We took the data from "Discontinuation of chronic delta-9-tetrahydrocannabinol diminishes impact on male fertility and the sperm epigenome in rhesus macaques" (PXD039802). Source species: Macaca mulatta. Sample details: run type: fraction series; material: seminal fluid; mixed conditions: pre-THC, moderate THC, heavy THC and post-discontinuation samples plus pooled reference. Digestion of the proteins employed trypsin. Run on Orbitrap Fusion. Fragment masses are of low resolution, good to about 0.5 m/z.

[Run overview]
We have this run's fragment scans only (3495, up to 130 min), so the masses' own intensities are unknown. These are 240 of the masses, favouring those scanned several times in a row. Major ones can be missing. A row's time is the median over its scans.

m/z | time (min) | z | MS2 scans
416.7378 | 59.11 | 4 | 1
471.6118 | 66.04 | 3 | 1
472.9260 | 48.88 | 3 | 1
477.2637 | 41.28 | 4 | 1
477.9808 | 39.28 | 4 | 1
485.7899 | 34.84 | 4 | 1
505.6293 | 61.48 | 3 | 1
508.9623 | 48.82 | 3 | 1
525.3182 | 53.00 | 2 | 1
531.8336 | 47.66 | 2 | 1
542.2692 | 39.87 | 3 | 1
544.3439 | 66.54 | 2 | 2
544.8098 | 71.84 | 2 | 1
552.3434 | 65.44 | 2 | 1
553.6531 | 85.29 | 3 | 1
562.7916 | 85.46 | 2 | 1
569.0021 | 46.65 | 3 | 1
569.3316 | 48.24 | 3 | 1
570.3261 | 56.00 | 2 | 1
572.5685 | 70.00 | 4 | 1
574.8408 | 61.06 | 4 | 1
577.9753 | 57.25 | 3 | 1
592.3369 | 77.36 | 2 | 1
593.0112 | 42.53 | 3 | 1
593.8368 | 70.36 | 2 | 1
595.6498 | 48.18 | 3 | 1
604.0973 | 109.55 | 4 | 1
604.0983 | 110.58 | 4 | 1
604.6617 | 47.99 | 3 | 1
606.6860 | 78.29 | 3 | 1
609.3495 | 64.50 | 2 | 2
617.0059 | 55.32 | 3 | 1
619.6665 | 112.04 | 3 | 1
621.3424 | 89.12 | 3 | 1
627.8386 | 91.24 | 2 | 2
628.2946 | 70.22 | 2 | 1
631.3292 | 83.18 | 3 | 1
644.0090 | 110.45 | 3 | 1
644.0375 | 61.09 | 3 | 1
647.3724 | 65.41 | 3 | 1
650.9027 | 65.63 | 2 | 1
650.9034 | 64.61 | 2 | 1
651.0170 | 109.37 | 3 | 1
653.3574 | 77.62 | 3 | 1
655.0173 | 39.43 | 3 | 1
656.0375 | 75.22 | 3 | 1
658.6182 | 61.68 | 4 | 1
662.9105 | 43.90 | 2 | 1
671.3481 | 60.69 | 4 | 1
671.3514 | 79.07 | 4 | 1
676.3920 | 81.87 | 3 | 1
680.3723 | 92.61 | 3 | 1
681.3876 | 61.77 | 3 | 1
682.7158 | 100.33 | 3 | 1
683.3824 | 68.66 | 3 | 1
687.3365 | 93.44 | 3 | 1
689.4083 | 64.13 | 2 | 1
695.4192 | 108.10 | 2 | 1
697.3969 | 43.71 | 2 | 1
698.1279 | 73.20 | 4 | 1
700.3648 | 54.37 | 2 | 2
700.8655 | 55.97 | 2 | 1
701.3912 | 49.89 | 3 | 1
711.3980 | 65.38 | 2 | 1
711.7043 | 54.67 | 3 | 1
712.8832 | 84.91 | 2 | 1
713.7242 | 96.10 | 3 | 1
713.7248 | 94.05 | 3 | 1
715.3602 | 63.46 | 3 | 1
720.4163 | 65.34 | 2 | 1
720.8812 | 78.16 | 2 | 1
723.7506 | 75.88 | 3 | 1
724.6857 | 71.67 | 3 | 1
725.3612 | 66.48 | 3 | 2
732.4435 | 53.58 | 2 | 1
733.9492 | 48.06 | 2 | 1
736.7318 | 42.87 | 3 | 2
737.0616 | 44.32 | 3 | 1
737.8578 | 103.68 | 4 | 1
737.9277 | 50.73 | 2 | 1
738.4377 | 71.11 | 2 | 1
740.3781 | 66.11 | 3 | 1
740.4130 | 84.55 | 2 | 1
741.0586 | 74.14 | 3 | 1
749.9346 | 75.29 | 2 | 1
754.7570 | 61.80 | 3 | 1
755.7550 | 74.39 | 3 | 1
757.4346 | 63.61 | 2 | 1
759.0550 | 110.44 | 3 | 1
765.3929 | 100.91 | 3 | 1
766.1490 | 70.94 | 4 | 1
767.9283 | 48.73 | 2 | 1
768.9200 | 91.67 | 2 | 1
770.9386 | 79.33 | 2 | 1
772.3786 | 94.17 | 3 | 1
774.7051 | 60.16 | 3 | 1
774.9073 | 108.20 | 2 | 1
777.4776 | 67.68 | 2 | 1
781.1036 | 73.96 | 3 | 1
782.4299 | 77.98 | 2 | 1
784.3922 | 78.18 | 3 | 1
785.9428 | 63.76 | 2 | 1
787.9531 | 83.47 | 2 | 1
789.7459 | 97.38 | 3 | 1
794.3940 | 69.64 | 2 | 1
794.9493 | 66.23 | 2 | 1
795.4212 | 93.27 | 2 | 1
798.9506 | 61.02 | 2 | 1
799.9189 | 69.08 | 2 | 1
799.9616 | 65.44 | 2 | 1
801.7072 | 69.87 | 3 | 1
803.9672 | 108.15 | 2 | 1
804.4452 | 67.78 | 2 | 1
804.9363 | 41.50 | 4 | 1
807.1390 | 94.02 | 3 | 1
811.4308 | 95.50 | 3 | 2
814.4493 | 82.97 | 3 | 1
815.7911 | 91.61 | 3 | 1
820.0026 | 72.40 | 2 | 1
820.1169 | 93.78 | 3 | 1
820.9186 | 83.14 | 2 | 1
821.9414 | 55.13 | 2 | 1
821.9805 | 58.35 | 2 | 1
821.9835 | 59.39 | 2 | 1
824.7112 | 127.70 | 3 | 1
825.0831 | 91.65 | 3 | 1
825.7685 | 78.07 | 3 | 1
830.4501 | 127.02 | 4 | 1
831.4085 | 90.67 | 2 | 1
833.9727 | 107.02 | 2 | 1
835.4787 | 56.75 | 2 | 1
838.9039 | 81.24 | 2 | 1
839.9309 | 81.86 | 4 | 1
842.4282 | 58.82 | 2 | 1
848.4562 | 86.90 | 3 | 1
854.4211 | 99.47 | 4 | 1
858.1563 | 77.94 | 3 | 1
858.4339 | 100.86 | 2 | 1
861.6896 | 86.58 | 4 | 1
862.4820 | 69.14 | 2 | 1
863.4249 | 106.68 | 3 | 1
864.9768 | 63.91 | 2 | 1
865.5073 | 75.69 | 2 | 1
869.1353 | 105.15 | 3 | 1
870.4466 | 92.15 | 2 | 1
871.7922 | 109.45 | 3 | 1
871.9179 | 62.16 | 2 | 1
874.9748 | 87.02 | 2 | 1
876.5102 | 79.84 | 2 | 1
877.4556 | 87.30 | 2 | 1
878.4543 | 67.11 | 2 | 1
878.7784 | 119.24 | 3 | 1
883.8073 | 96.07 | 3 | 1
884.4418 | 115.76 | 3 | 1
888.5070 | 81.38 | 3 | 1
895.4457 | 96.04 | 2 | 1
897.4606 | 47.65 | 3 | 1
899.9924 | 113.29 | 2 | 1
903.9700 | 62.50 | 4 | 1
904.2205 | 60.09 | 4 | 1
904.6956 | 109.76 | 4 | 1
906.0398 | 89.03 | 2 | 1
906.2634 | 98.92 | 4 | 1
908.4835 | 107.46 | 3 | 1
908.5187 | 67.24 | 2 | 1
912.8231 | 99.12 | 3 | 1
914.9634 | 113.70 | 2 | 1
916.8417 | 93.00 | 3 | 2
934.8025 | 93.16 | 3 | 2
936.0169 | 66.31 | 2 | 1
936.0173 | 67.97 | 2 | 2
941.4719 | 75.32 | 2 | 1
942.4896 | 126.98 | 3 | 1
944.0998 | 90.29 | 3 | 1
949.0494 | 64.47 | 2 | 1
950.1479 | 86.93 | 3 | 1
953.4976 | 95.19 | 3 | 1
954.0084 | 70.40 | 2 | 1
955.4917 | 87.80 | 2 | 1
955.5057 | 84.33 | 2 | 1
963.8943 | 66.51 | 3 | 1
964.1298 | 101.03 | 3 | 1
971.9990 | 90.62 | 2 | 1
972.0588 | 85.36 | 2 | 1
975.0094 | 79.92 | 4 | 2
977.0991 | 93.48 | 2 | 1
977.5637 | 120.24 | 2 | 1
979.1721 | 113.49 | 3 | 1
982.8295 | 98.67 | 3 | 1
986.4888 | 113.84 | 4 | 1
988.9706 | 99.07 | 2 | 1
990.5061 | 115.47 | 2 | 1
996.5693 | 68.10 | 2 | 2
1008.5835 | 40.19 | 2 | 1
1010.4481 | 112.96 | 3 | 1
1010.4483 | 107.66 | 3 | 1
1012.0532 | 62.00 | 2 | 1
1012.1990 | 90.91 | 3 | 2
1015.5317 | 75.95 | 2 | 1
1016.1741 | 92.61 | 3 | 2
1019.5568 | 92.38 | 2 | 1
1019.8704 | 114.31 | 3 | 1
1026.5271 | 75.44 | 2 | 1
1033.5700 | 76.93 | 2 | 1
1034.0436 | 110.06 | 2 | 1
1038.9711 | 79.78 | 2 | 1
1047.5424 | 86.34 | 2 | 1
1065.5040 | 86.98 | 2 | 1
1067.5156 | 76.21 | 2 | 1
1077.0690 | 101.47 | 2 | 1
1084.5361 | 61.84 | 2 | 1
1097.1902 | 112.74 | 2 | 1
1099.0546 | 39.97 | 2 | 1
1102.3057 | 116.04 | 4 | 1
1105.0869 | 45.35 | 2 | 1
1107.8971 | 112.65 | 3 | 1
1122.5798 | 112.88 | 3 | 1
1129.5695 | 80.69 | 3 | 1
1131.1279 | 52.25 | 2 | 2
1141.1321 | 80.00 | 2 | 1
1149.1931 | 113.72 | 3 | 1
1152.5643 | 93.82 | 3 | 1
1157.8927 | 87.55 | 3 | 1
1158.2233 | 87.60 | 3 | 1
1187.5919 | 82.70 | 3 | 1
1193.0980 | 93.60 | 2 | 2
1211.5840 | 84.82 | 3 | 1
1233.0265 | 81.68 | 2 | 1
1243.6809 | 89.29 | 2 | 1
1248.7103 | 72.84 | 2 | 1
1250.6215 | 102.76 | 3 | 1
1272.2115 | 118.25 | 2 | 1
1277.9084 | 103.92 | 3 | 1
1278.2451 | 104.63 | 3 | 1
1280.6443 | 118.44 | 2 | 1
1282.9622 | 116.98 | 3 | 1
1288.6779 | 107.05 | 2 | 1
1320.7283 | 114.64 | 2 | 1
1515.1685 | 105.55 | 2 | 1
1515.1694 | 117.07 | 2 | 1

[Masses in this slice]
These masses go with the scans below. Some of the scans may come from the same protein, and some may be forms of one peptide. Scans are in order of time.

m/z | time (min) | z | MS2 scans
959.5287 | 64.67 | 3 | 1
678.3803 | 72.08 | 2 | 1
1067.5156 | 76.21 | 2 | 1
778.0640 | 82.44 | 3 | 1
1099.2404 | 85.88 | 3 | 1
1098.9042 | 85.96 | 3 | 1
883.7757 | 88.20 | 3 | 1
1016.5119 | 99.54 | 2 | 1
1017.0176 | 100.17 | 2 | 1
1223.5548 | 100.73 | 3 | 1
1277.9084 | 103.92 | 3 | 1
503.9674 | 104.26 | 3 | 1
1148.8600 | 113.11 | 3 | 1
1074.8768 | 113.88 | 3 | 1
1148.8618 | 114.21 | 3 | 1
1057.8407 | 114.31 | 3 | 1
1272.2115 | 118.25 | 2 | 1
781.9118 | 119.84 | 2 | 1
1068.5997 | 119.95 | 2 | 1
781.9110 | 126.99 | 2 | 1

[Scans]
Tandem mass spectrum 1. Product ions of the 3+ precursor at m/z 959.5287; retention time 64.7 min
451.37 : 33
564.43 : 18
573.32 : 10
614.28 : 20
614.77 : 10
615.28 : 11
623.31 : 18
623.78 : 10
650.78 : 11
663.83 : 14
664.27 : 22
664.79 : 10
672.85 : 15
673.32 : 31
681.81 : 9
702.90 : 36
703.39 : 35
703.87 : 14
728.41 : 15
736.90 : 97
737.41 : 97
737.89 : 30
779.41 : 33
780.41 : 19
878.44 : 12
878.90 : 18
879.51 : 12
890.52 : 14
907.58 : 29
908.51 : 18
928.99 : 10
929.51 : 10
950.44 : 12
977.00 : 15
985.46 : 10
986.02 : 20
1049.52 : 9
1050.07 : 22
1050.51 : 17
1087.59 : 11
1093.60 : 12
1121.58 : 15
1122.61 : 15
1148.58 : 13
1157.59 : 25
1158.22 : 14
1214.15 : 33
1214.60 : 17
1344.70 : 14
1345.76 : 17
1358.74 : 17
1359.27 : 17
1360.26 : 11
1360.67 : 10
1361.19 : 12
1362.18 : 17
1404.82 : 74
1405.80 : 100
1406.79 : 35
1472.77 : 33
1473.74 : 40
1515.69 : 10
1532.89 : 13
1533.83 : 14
Sequence: [+304.2071]-SLQTSEHGTVQPGETIQSQIK[+304.2071]
Confidence in the match: high
Peaks accounted for:
- b11^2, 736.90
- y10, 1404.82
- y10^2, 702.90
- y4, 779.41
- y1, 451.37
- b11, 1472.77
- b10^2, 673.32
- y5, 907.58
- y4+i, 780.41
- y5+i, 908.51
- y2, 564.43
- b9^2, 623.31
- y18^2, 1122.61
- y7, 1121.58
- b10-H2O^2, 663.83
- b10, 1344.70
- y11+i, 1533.83
- y5-NH3, 890.52
- y11, 1532.89
- b6, 950.44
- b14^2, 878.44
- b7, 1087.59
- b15^2, 928.99
- b16^2, 985.46
- b17^2, 1049.52

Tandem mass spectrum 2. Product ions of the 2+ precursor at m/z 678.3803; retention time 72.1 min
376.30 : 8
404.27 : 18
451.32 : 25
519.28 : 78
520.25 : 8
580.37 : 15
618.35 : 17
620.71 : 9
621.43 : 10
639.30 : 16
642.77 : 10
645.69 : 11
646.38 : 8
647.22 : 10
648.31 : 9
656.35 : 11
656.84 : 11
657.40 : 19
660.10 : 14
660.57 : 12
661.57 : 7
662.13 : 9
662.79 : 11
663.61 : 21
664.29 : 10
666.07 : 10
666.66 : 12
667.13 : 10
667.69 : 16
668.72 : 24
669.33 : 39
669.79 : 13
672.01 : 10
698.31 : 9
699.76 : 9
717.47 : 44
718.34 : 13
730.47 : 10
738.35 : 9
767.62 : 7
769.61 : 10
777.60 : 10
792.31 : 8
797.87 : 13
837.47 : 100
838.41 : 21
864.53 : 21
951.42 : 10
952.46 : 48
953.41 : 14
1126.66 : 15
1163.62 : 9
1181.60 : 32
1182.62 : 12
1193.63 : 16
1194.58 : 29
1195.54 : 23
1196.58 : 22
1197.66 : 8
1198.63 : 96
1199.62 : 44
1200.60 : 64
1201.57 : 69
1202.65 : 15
Sequence: [+304.2071]-VDVVFSTER
Confidence in the match: high
Peaks accounted for:
- y7, 837.47
- b2, 519.28
- y8, 952.46
- b4, 717.47
- precursor-H2O^2, 669.33
- b8, 1181.60
- y7+i, 838.41
- b5, 864.53
- b1, 404.27
- b3, 618.35
- y5, 639.30
- y8+i, 953.41
- b4+i, 718.34
- b8+i, 1182.62
- y6, 738.35
- b8-H2O, 1163.62
- a1, 376.30
- b2+i, 520.25

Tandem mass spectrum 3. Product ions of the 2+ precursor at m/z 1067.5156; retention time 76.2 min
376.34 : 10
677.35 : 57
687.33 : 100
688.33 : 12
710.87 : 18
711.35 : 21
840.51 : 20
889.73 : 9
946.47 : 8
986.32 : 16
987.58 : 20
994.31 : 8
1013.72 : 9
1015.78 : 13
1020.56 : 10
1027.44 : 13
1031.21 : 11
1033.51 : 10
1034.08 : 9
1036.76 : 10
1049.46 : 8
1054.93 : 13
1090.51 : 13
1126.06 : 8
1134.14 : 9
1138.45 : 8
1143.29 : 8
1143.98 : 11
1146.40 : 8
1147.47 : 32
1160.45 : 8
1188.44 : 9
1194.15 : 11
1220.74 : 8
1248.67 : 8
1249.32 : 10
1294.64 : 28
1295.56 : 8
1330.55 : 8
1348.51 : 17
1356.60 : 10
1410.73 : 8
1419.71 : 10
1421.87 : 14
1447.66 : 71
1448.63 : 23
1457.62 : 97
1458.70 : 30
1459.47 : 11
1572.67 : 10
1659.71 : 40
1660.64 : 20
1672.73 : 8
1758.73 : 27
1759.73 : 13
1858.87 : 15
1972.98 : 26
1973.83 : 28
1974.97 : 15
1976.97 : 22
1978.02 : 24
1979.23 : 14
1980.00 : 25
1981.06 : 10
Sequence: [+304.2071]-AVSDYFGGSC[+57.0215]VPGAGETR
Confidence in the match: high
Peaks accounted for:
- y7, 687.33
- y14, 1457.62
- b11, 1447.66
- b4, 677.35
- y16, 1659.71
- y12, 1147.47
- y14+i, 1458.70
- y13, 1294.64
- y17, 1758.73
- b11+i, 1448.63
- b6, 987.58
- b5, 840.51
- y16+i, 1660.64
- b10, 1348.51
- b16, 1858.87
- y17+i, 1759.73
- y11, 1090.51
- y7+i, 688.33
- y10, 1033.51
- a11, 1419.71
- y15, 1572.67
- b1, 376.34
- b9, 1188.44
- y9, 946.47
- b10-H2O, 1330.55
- b14, 1672.73
- a9, 1160.45
- y13+i, 1295.56

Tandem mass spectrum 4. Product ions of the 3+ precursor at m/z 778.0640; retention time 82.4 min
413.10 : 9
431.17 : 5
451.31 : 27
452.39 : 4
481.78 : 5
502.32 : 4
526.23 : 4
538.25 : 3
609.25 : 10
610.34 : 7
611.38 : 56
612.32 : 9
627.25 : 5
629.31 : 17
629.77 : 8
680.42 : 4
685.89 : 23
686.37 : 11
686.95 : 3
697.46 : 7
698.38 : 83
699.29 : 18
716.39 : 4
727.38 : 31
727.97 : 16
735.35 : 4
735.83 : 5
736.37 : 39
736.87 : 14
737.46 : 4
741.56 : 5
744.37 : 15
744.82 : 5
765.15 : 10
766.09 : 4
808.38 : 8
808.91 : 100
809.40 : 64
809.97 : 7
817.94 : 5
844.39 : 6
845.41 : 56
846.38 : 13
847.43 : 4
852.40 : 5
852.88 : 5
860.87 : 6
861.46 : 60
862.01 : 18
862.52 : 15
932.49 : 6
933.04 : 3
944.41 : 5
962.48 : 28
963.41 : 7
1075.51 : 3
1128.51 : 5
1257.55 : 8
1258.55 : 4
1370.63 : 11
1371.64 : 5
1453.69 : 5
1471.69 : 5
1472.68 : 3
Sequence: [+304.2071]-TFYEPGEEITYSC[+57.0215]K[+304.2071]
Confidence in the match: high
Peaks accounted for:
- y11^2, 808.91
- y3, 698.38
- y4, 861.46
- y2, 611.38
- b4, 845.41
- b10^2, 736.37
- b10-H2O^2, 727.38
- y5, 962.48
- y1, 451.31
- b9^2, 685.89
- y3+i, 699.29
- b8^2, 629.31
- y10^2, 744.37
- b4+i, 846.38
- b9, 1370.63
- y2+i, 612.32
- b8, 1257.55
- y5+i, 963.41
- b13-H2O^2, 932.49
- y4-NH3, 844.39
- y5^2, 481.78
- b7, 1128.51
- y5-H2O, 944.41
- b9+i, 1371.64
- b10, 1471.69
- b11^2, 817.94
- y4^2, 431.17
- b10-H2O, 1453.69
- b12-H2O^2, 852.40
- y1+i, 452.39
- y3-H2O, 680.42
- b3, 716.39
- y10-H2O^2, 735.35
- b8+i, 1258.55
- b10+i, 1472.68
- y6^2, 538.25
- y6, 1075.51

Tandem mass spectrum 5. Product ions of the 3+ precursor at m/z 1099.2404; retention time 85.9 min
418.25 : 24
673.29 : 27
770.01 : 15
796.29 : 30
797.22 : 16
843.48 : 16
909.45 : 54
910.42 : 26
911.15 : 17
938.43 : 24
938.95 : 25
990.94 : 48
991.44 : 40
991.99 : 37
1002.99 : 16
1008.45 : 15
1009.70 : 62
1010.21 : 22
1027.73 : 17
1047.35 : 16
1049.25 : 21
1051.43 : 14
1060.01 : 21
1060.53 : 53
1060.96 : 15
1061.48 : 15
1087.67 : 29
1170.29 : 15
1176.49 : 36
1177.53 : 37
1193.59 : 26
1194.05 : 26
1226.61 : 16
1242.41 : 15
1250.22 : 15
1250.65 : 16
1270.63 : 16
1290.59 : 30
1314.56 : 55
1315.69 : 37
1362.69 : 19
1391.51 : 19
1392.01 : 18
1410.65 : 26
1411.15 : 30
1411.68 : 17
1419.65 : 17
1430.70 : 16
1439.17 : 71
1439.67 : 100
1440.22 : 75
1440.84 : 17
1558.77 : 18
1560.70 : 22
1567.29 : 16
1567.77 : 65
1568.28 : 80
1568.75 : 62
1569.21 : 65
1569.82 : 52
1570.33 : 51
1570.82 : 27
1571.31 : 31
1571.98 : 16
Sequence: [+304.2071]-IGPPSSPSATDK[+304.2071]EENPAVLAENC[+57.0215]FR at M+1
Confidence in the match: high
Peaks accounted for:
- y24^2, 1439.67
- b11, 1314.56
- y7, 909.45
- b15^2, 1060.53
- y14^2, 990.94
- b11+i, 1315.69
- y10, 1176.49
- y23^2, 1411.15
- y11, 1290.59
- y6, 796.29
- b18^2, 1194.05
- y7+i, 910.42
- b13^2, 938.95
- b1, 418.25
- b24^2, 1560.70
- y12, 1419.65
- y6+i, 797.22
- b14^2, 1002.99
- b19^2, 1250.65
- y19^2, 1226.61
- b6, 843.48
- y8, 1008.45

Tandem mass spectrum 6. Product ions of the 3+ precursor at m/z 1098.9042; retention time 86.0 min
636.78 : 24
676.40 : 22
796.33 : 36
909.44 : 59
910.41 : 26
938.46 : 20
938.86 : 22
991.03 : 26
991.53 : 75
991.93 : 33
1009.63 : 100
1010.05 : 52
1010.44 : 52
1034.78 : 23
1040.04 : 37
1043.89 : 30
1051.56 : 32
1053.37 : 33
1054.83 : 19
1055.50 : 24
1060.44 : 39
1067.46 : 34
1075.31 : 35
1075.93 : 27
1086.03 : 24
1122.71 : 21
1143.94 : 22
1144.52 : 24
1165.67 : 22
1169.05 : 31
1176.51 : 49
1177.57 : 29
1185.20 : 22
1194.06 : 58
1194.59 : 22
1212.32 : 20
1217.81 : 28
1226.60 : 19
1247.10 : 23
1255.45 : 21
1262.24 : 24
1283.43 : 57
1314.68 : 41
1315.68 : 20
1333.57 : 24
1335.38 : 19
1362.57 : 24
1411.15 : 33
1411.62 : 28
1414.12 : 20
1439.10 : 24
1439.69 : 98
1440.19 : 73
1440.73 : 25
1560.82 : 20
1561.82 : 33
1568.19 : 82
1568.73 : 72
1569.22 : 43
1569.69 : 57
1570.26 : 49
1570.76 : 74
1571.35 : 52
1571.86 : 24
Sequence: [+304.2071]-IGPPSSPSATDK[+304.2071]EENPAVLAENC[+57.0215]FR
Confidence in the match: fairly high
Peaks accounted for:
- y24^2, 1439.69
- y7, 909.44
- b18^2, 1194.06
- y10, 1176.51
- b11, 1314.68
- b15^2, 1060.44
- y6, 796.33
- y23^2, 1411.15
- y10+i, 1177.57
- y19-H2O^2, 1217.81
- y7+i, 910.41
- y14^2, 991.03
- b17^2, 1144.52
- y22^2, 1362.57
- b13^2, 938.86
- b11+i, 1315.68
- b24^2, 1560.82
- y19^2, 1226.60

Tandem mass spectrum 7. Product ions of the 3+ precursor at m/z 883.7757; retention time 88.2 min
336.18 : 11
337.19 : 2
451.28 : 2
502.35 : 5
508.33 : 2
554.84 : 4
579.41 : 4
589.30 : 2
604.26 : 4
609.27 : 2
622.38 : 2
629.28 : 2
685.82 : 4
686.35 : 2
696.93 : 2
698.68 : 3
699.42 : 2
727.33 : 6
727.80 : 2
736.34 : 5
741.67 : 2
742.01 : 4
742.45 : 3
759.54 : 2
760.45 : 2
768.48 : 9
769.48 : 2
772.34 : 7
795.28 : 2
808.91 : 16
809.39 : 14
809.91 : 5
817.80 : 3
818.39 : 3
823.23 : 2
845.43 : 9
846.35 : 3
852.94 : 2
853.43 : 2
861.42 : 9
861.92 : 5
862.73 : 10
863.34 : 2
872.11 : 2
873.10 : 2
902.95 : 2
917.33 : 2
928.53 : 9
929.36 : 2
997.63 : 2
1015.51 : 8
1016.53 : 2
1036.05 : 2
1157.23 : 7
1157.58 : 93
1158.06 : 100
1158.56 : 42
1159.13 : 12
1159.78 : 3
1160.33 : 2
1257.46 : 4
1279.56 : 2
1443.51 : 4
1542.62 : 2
Relative to scan 4, this peptide measures about 317.14 Da heavier. The peaks in common include scan 4's b4, b8, b9^2 and b10^2. Moved by the same mass, divided by the ion's charge: scan 4's y1 to 768.48 (y4 here), y2 to 928.53 (y5 here), y3 to 1015.51 (y6 here), y5 to 1279.56 (y8 here), y10^2 to 902.95 (y13^2 here).
Sequence: [+304.2071]-TFYEPGEEITYSC[+57.0215]K[+304.2071]PGY
Confidence in the match: high
Peaks accounted for:
- b14^2, 1158.06
- b11-H2O^2, 808.91
- y3, 336.18
- y5, 928.53
- y4, 768.48
- b12^2, 861.42
- b4, 845.43
- y6, 1015.51
- b10-H2O^2, 727.33
- b10^2, 736.34
- b8, 1257.46
- b9^2, 685.82
- b4+i, 846.35
- y8, 1279.56
- y6+i, 1016.53
- y13^2, 902.95
- y4+i, 769.48
- y5+i, 929.36

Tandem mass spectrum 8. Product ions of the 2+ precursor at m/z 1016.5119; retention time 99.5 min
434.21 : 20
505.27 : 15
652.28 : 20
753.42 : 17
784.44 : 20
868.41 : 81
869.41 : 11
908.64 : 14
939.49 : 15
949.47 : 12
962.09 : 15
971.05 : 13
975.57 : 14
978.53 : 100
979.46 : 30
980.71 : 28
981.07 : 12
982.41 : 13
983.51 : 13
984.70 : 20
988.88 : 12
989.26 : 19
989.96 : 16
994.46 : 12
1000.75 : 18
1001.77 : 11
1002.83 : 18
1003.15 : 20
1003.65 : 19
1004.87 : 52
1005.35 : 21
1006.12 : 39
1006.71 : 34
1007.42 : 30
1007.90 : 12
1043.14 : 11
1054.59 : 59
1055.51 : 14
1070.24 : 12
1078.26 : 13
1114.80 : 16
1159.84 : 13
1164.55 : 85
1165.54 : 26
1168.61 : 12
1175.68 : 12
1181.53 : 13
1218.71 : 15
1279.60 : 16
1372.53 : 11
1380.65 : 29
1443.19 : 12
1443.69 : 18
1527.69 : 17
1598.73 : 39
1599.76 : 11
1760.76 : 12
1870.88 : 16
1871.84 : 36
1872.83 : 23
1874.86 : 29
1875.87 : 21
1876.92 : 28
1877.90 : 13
Sequence: [+304.2071]-EAFTDADNFGIQFPR
Confidence in the match: high
Peaks accounted for:
- y8, 978.53
- y10, 1164.55
- b5, 868.41
- b7, 1054.59
- y14, 1598.73
- precursor-H2O^2, 1007.42
- y8+i, 979.46
- y12, 1380.65
- y10+i, 1165.54
- b3, 652.28
- b1, 434.21
- b4, 753.42
- y13, 1527.69
- y11, 1279.60
- b6, 939.49
- b2, 505.27
- b7+i, 1055.51
- b13, 1760.76
- b8, 1168.61
- y14+i, 1599.76
- b10, 1372.53
- b5+i, 869.41

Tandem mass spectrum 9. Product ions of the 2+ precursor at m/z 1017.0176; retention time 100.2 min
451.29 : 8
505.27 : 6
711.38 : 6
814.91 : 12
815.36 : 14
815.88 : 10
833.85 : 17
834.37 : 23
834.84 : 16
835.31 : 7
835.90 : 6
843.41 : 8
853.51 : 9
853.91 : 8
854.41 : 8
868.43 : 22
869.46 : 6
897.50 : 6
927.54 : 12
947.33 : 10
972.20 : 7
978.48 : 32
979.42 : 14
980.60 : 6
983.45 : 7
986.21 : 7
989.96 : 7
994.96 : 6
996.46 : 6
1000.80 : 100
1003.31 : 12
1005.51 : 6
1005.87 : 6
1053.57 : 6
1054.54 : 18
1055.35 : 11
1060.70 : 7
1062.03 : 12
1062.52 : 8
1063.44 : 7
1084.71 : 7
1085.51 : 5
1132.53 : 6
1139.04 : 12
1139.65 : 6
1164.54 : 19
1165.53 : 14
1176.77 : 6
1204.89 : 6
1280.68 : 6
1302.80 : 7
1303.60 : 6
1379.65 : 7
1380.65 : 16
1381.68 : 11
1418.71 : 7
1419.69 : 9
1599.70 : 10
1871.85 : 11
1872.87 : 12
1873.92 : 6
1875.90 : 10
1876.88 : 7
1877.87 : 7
Sequence: [+304.2071]-EAFTDADNFGIQFPR at M+1
Confidence in the match: very low
Peaks accounted for:
- y8, 978.48
- b5, 868.43
- y10, 1164.54
- b7, 1054.54
- y12, 1380.65
- y8+i, 979.42
- y10+i, 1165.53
- y12+i, 1381.68
- b7+i, 1055.35
- b2, 505.27
- b5+i, 869.46

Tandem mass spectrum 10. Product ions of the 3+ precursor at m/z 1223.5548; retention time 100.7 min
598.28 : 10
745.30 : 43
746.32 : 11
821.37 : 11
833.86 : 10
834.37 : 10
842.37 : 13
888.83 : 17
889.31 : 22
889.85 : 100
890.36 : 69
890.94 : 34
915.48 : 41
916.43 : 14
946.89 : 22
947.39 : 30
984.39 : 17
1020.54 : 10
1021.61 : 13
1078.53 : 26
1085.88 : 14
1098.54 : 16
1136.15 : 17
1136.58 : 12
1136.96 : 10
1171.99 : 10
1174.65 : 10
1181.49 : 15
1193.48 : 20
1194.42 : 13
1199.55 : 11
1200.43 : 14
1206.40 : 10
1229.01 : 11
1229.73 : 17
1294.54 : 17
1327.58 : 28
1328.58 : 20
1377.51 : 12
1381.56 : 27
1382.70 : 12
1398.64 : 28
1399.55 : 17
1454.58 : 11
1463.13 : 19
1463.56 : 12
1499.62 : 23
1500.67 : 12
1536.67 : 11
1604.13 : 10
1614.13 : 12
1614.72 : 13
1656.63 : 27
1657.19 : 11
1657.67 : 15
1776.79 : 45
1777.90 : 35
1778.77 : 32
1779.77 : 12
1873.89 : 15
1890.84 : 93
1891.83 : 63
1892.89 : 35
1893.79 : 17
Sequence: [+304.2071]-WESNYNTQATNYNPGDQSTDYGIFQINSH
Confidence in the match: high
Peaks accounted for:
- y16^2, 889.85
- b13, 1890.84
- b13+i, 1891.83
- b12, 1776.79
- y6, 745.30
- y8, 915.48
- b12+i, 1777.90
- y17^2, 947.39
- b9, 1398.64
- b8, 1327.58
- b26^2, 1656.63
- y12, 1381.56
- y9, 1078.53
- b10, 1499.62
- y10, 1193.48
- b8+i, 1328.58
- b23^2, 1463.13
- b5, 984.39
- b19-H2O^2, 1229.73
- y11, 1294.54
- b9+i, 1399.55
- y20^2, 1136.15
- b6, 1098.54
- b7-H2O, 1181.49
- b13-NH3, 1873.89
- y19^2, 1085.88
- y8+i, 916.43
- y10+i, 1194.42
- b10+i, 1500.67
- y12+i, 1382.70
- b21^2, 1377.51
- b24^2, 1536.67
- b4, 821.37
- y6+i, 746.32
- b7, 1199.55
- y5, 598.28
- y21^2, 1171.99

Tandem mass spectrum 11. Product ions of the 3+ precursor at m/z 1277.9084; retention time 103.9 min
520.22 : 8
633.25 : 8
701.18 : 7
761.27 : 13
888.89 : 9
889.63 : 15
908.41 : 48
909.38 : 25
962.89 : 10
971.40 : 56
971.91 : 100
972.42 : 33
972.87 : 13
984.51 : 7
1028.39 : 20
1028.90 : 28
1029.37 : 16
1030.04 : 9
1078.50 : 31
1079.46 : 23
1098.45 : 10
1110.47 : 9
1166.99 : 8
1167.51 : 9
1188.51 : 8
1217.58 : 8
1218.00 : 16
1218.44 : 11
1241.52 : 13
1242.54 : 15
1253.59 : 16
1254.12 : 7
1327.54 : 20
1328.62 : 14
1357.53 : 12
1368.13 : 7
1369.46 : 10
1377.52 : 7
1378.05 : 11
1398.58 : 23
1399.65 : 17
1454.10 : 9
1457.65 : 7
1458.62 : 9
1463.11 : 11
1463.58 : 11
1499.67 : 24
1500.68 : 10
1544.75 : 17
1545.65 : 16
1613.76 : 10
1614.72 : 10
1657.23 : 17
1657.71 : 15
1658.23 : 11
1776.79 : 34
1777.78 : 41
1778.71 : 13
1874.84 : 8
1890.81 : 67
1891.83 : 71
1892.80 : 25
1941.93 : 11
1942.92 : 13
Compared with scan 10, the neutral mass is about 163.06 Da heavier. Shared peaks include that scan's b5, b6, b8, b9, b10, b12, b13 and b23^2. Moved by the same mass: scan 10's y5 to 761.27 (y6 here), y6 to 908.41 (y7 here), y8 to 1078.50 (y9 here), y9 to 1241.52 (y10 here), y11 to 1457.65 (y12 here).
Sequence: [+304.2071]-WESNYNTQATNYNPGDQSTDYGIFQINSHY
Confidence in the match: high
Peaks accounted for:
- y17^2, 971.91
- b13+i, 1891.83
- b13, 1890.81
- y7, 908.41
- b12+i, 1777.78
- b12, 1776.79
- y9, 1078.50
- y18^2, 1028.90
- y7+i, 909.38
- b10, 1499.67
- y9+i, 1079.46
- b9, 1398.58
- b8, 1327.54
- b26^2, 1657.23
- y13, 1544.75
- b9+i, 1399.65
- y21^2, 1218.00
- y13+i, 1545.65
- b8+i, 1328.62
- y6, 761.27
- y10, 1241.52
- y17+i, 1942.92
- b23^2, 1463.11
- y17, 1941.93
- b21^2, 1378.05
- y17-NH3^2 or y17-H2O^2, 962.89
- b11, 1613.76
- b6, 1098.45
- b10+i, 1500.68
- b11+i, 1614.72
- b12^2, 888.89
- y19^2, 1110.47
- y5, 633.25
- y4, 520.22
- y20^2, 1166.99
- b18^2, 1188.51
- y12, 1457.65
- b5, 984.51

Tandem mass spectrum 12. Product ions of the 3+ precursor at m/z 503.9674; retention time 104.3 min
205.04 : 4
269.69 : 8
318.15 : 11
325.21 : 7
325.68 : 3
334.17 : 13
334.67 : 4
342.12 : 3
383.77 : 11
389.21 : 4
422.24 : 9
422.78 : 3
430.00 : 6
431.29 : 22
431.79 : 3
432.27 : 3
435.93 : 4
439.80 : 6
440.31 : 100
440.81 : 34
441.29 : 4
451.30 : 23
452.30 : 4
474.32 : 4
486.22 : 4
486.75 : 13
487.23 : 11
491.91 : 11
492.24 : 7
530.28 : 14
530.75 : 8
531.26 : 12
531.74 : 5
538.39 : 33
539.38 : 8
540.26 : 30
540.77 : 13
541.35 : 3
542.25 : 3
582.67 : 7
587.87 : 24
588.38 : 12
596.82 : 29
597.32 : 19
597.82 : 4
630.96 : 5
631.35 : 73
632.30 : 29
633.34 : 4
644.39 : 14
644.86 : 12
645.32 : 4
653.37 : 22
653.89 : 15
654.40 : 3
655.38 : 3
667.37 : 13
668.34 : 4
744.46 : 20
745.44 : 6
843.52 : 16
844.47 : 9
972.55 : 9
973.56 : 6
Sequence: GFIIAEIVESK[+304.2071]
Confidence in the match: high
Peaks accounted for:
- y5^2, 440.31
- b6, 631.35
- y2, 538.39
- y7^2, 540.26
- y8^2, 596.82
- b6+i, 632.30
- y8-H2O^2, 587.87
- y1, 451.30
- y9^2, 653.37
- b4, 431.29
- b7, 744.46
- b8, 843.52
- b10^2, 530.28
- y9-H2O^2, 644.39
- y3^2, 334.17
- b9^2, 486.75
- y3, 667.37
- y4^2, 383.77
- b3, 318.15
- b8^2, 422.24
- b9, 972.55
- b8+i, 844.47
- y2^2, 269.69
- y2+i, 539.38
- b7+i, 745.44
- b9+i, 973.56
- b2, 205.04
- y3+i, 668.34
- y1+i, 452.30

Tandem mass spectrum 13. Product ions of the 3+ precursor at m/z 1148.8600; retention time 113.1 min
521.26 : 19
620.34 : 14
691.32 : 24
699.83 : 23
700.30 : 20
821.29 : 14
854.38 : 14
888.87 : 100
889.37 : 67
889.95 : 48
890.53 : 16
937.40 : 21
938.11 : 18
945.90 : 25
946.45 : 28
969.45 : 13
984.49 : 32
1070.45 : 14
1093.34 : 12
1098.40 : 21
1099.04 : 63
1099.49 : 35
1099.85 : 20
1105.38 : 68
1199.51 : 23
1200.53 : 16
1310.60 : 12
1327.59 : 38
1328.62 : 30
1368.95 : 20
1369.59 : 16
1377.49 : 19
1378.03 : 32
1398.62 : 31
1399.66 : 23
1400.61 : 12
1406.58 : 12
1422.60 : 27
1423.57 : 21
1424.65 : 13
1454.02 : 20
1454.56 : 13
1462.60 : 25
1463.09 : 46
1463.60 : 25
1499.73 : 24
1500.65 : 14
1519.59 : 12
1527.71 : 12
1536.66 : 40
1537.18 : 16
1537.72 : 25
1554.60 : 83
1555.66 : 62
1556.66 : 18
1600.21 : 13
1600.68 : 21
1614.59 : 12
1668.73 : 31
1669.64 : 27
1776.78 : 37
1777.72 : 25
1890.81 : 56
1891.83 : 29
Relative to scan 10, the neutral mass is about 224.08 Da lighter. Recurring here: scan 10's b7, b8, b9, b10, b12, b13, b23^2 and b24^2. Shifted by that mass: that scan's y6 to 521.26 (y4 here), y8 to 691.32 (y6 here), y9 to 854.38 (y7 here), y10 to 969.45 (y8 here), y11 to 1070.45 (y9 here).
Sequence: [+304.2071]-WESNYNTQATNYNPGDQSTDYGIFQIN
Confidence in the match: high
Peaks accounted for:
- b12^2, 888.87
- y14, 1554.60
- y14+i, 1555.66
- b13, 1890.81
- b23^2, 1463.09
- b24^2, 1536.66
- b8, 1327.59
- b12, 1776.78
- b5, 984.49
- b21^2, 1378.03
- y15, 1668.73
- b9, 1398.62
- b8+i, 1328.62
- b13+i, 1891.83
- y15+i, 1669.64
- b12+i, 1777.72
- b13^2, 945.90
- y6, 691.32
- b10, 1499.73
- b7, 1199.51
- b9+i, 1399.66
- b9^2, 699.83
- b6, 1098.40
- b25^2, 1600.68
- y4, 521.26
- b7+i, 1200.53
- b10+i, 1500.65
- y7, 854.38
- b4, 821.29
- y9, 1070.45
- b2, 620.34
- y8, 969.45
- b22^2, 1406.58
- y12, 1400.61
- b8-NH3, 1310.60

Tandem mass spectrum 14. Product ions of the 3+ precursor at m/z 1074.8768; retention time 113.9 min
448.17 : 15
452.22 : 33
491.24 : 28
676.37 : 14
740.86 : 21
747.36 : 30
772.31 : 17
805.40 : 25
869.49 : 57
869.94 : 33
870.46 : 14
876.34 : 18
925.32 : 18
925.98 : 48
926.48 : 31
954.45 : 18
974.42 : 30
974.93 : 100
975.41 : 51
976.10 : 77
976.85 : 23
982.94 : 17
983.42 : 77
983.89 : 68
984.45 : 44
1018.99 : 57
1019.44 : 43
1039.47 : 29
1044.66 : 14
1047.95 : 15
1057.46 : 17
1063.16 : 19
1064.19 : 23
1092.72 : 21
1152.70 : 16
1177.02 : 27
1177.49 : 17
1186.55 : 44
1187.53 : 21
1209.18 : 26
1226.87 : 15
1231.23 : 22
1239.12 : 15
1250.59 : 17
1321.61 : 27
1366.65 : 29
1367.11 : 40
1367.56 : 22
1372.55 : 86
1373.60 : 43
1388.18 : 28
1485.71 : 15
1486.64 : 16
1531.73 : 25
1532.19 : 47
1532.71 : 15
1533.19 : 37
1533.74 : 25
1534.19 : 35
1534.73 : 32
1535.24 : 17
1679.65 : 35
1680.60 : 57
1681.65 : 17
Sequence: [+304.2071]-ADK[+304.2071]PETTEEQLGEFYEALDC[+57.0215]LR
Confidence in the match: high
Peaks accounted for:
- y11, 1372.55
- b13^2, 1018.99
- b10^2, 869.49
- b11^2, 925.98
- y9, 1186.55
- y11+i, 1373.60
- y20^2, 1367.11
- y6, 747.36
- y8, 1039.47
- b19^2, 1388.18
- b2, 491.24
- b9^2, 805.40
- b14^2, 1092.72
- b8^2, 740.86
- y9+i, 1187.53
- y7, 876.34
- b12^2, 954.45
- b6, 1250.59
- y12+i, 1486.64
- y12, 1485.71
- y3, 448.17
- y5, 676.37

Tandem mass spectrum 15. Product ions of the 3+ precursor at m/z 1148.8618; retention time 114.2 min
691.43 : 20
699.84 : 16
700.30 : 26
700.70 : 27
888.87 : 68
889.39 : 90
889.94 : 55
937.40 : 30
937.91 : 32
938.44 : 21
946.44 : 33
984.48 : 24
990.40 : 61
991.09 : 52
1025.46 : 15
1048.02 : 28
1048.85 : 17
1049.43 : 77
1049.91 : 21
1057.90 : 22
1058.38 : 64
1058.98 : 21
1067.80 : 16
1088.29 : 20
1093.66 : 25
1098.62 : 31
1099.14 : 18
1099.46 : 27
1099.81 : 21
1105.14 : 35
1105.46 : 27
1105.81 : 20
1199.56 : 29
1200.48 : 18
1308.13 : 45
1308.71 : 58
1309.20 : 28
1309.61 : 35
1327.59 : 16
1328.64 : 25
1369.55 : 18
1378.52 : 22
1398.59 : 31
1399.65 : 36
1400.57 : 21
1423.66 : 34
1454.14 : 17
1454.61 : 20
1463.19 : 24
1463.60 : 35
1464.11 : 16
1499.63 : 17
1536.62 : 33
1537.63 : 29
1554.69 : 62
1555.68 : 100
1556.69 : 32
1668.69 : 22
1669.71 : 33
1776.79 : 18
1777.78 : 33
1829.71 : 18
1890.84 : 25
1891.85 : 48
The same precursor as scan 13. Shared peaks include that scan's b9^2, b10, b12, b13, b24^2, y6, y14 and y15.
Sequence: [+304.2071]-WESNYNTQATNYNPGDQSTDYGIFQIN
Confidence in the match: fairly high
Peaks accounted for:
- y14, 1554.69
- b24^2, 1536.62
- b6, 1098.62
- b9, 1398.59
- b7, 1199.56
- b13, 1890.84
- b5, 984.48
- y15, 1668.69
- y6, 691.43
- b7+i, 1200.48
- b12, 1776.79
- b10, 1499.63
- b9^2, 699.84
- b8, 1327.59

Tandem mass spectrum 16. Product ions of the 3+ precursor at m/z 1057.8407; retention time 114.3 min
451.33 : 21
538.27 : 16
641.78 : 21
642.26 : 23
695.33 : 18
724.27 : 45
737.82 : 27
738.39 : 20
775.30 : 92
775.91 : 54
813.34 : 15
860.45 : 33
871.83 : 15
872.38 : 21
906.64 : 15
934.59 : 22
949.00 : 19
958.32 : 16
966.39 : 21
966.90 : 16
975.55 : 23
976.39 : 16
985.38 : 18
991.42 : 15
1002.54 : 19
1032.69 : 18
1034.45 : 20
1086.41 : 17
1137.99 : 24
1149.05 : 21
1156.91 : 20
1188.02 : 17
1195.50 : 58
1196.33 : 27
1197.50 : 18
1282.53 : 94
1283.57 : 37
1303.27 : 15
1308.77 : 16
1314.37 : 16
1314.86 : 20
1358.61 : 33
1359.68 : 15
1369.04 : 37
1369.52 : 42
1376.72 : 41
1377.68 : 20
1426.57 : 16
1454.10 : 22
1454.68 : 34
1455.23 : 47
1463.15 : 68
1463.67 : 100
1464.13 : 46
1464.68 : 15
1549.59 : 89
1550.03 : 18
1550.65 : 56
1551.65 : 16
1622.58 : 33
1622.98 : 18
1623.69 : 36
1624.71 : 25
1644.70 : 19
Sequence: [+304.2071]-C[+57.0215]TEEGQWSPGIPVC[+57.0215]APITC[+57.0215]PPPSVPM
Confidence in the match: fairly high
Peaks accounted for:
- b24^2, 1463.67
- b8, 1282.53
- b11^2, 775.30
- b11, 1549.59
- y11 or b7, 1195.50
- y7, 724.27
- b8+i, 1283.57
- y15, 1622.58
- b24-H2O^2, 1454.10
- b3, 695.33
- y9, 985.38
- a2, 538.27
- y13, 1426.57
- b6-H2O, 991.42

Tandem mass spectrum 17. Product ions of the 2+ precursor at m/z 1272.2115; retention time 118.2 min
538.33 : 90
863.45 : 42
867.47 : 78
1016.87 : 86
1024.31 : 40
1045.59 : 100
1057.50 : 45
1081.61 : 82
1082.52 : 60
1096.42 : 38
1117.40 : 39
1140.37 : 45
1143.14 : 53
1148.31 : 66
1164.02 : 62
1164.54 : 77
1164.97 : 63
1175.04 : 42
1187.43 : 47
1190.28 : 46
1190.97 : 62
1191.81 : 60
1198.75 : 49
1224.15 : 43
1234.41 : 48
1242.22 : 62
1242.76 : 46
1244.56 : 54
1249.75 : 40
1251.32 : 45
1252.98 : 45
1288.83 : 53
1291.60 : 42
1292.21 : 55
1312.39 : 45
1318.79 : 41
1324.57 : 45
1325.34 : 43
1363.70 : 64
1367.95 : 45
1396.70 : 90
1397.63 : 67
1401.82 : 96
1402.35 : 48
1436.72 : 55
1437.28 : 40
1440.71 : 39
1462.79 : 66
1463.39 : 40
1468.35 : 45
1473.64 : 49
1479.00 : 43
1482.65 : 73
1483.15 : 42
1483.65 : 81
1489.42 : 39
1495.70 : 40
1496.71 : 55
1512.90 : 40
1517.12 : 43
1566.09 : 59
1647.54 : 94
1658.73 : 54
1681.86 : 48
Sequence: [+304.2071]-TSQIQ[+0.9840]GQVSEVTLTLDSK[+304.2071]
Confidence in the match: very low
Close rivals: [+304.2071]-TSQ[+0.9840]IQGQVSEVTLTLDSK[+304.2071] (very low); [+304.2071]-TSQIQGQ[+0.9840]VSEVTLTLDSK[+304.2071] (very low)
Fragments explained for the leading candidate:
- y2, 538.33
- y10, 1396.70
- y7, 1081.61
- y5, 867.47
- y10+i, 1397.63
- b11, 1462.79
- b10, 1363.70
- y7+i, 1082.52
- b5, 863.45
- y11, 1495.70

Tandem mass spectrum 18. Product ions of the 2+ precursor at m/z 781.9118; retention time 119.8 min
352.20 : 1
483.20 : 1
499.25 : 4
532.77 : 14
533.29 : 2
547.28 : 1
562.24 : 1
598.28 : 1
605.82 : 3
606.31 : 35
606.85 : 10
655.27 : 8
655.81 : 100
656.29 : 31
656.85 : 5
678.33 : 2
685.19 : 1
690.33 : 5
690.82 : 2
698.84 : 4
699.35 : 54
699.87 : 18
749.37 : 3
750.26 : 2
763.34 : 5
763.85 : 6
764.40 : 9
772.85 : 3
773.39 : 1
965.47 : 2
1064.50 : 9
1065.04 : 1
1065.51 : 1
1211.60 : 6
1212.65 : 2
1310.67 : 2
Sequence: [+304.2071]-EIMASEVFVSF
Confidence in the match: fairly high
Peaks accounted for:
- b7, 1064.50
- b8, 1211.60
- y4, 499.25
- b4, 749.37
- precursor-H2O^2, 772.85
- b6, 965.47
- b9, 1310.67
- b3, 678.33
- b8+i, 1212.65
- y3, 352.20
- b2, 547.28

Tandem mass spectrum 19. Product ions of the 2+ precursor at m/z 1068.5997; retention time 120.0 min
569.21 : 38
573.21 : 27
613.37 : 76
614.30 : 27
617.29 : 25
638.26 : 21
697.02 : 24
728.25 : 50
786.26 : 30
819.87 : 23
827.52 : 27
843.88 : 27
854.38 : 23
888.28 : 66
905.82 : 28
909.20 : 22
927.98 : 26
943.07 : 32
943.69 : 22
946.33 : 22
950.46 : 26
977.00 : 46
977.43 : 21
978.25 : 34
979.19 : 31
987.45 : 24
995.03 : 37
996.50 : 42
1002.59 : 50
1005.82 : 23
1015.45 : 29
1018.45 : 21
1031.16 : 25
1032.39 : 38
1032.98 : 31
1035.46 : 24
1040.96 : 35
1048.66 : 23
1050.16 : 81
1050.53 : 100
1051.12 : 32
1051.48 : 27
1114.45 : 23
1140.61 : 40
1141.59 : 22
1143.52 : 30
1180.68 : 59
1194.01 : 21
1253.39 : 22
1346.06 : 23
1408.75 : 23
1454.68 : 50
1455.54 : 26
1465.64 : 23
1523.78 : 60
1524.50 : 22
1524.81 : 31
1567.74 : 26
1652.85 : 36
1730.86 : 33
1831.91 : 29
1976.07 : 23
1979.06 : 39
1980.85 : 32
Sequence: [+304.2071]-TYINSLAILDDEPVIR
Confidence in the match: high
Peaks accounted for:
- b7-NH3, 1050.53
- y5, 613.37
- b11, 1523.78
- b8, 1180.68
- y6, 728.25
- y13, 1454.68
- b6, 996.50
- y10, 1140.61
- b2, 569.21
- b12, 1652.85
- y15, 1730.86
- b14-NH3, 1831.91
- y5+i, 614.30
- y14, 1567.74
- y13+i, 1455.54
- b10, 1408.75
- y10+i, 1141.59

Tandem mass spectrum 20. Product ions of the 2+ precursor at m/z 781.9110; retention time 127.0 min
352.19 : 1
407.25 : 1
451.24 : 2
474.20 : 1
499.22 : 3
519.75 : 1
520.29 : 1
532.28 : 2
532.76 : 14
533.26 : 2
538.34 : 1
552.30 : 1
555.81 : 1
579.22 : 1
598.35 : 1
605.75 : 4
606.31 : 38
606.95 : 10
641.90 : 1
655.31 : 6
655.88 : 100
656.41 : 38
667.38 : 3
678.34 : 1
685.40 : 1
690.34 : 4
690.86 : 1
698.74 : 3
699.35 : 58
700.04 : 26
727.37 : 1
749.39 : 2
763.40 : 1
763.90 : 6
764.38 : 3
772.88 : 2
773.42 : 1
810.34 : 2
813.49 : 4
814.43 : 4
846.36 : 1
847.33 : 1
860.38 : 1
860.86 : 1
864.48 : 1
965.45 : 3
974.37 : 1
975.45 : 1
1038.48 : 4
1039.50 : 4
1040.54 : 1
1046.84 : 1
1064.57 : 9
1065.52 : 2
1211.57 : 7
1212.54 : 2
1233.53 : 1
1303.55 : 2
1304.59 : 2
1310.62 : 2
Same precursor as scan 18, but 7 min later. Recurring here: scan 18's b4, b6, b7, b8, y3 and y4.
Sequence: [+304.2071]-EIMASEVFVSF
Confidence in the match: fairly high
Peaks accounted for:
- b7, 1064.57
- b8, 1211.57
- y7, 814.43
- y4, 499.22
- b6, 965.45
- b8+i, 1212.54
- b4, 749.39
- b7+i, 1065.52
- precursor-H2O^2, 772.88
- y3, 352.19

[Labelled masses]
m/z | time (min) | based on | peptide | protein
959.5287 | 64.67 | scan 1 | [+304.2071]-SLQTSEHGTVQPGETIQSQIK[+304.2071] | TGM4
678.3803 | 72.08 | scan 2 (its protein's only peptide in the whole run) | [+304.2071]-VDVVFSTER | RARRES1 (rests on one peptide)
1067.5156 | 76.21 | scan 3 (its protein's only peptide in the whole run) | [+304.2071]-AVSDYFGGSC[+57.0215]VPGAGETR | MELTF (rests on one peptide)
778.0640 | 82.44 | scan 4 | [+304.2071]-TFYEPGEEITYSC[+57.0215]K[+304.2071] | APOH
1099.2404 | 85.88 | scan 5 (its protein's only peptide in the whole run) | [+304.2071]-IGPPSSPSATDK[+304.2071]EENPAVLAENC[+57.0215]FR at M+1 | Protein EFR3 homolog A (G7N049) (rests on one peptide)
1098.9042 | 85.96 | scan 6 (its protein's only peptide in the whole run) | [+304.2071]-IGPPSSPSATDK[+304.2071]EENPAVLAENC[+57.0215]FR | Protein EFR3 homolog A (G7N049) (rests on one peptide)
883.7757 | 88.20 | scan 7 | [+304.2071]-TFYEPGEEITYSC[+57.0215]K[+304.2071]PGY | APOH
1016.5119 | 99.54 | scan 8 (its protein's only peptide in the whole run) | [+304.2071]-EAFTDADNFGIQFPR | PLSCR2 (rests on one peptide)
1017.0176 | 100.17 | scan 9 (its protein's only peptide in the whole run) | [+304.2071]-EAFTDADNFGIQFPR at M+1 (only a guess) | PLSCR2, if the peptide is right (rests on one peptide)
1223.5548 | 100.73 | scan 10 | [+304.2071]-WESNYNTQATNYNPGDQSTDYGIFQINSH | LYZ
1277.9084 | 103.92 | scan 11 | [+304.2071]-WESNYNTQATNYNPGDQSTDYGIFQINSHY | LYZ
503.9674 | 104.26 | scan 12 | GFIIAEIVESK[+304.2071] | TGM4
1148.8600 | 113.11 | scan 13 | [+304.2071]-WESNYNTQATNYNPGDQSTDYGIFQIN | LYZ
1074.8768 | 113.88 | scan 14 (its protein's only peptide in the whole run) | [+304.2071]-ADK[+304.2071]PETTEEQLGEFYEALDC[+57.0215]LR | ORM1 (rests on one peptide)
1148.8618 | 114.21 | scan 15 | [+304.2071]-WESNYNTQATNYNPGDQSTDYGIFQIN | LYZ
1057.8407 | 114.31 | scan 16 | [+304.2071]-C[+57.0215]TEEGQWSPGIPVC[+57.0215]APITC[+57.0215]PPPSVPM | APOH
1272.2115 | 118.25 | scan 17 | [+304.2071]-TSQIQ[+0.9840]GQVSEVTLTLDSK[+304.2071] (only a guess) | TGM4, if the peptide is right
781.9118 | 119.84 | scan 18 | [+304.2071]-EIMASEVFVSF | TGM4
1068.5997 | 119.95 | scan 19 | [+304.2071]-TYINSLAILDDEPVIR | TGM4
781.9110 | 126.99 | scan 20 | [+304.2071]-EIMASEVFVSF | TGM4

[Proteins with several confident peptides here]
- Scans 1, 12, 18, 19 and 20: 4 peptides of Protein-glutamine gamma-glutamyltransferase 4 (TGM4, A0A5F8AHV0). These scans cover residues 547-584 and 631-651 of its 684 residues. Scan 17 may belong here too.
- Scans 4, 7 and 16: 3 peptides of Beta-2-glycoprotein 1 (APOH, F6UM69). These scans cover residues 66-82 and 151-176 of its 371 residues.
- Scans 10, 11, 13 and 15: 3 peptides of Lysozyme C (LYZ, P30201). These scans cover residues 52-81 of its 148 residues.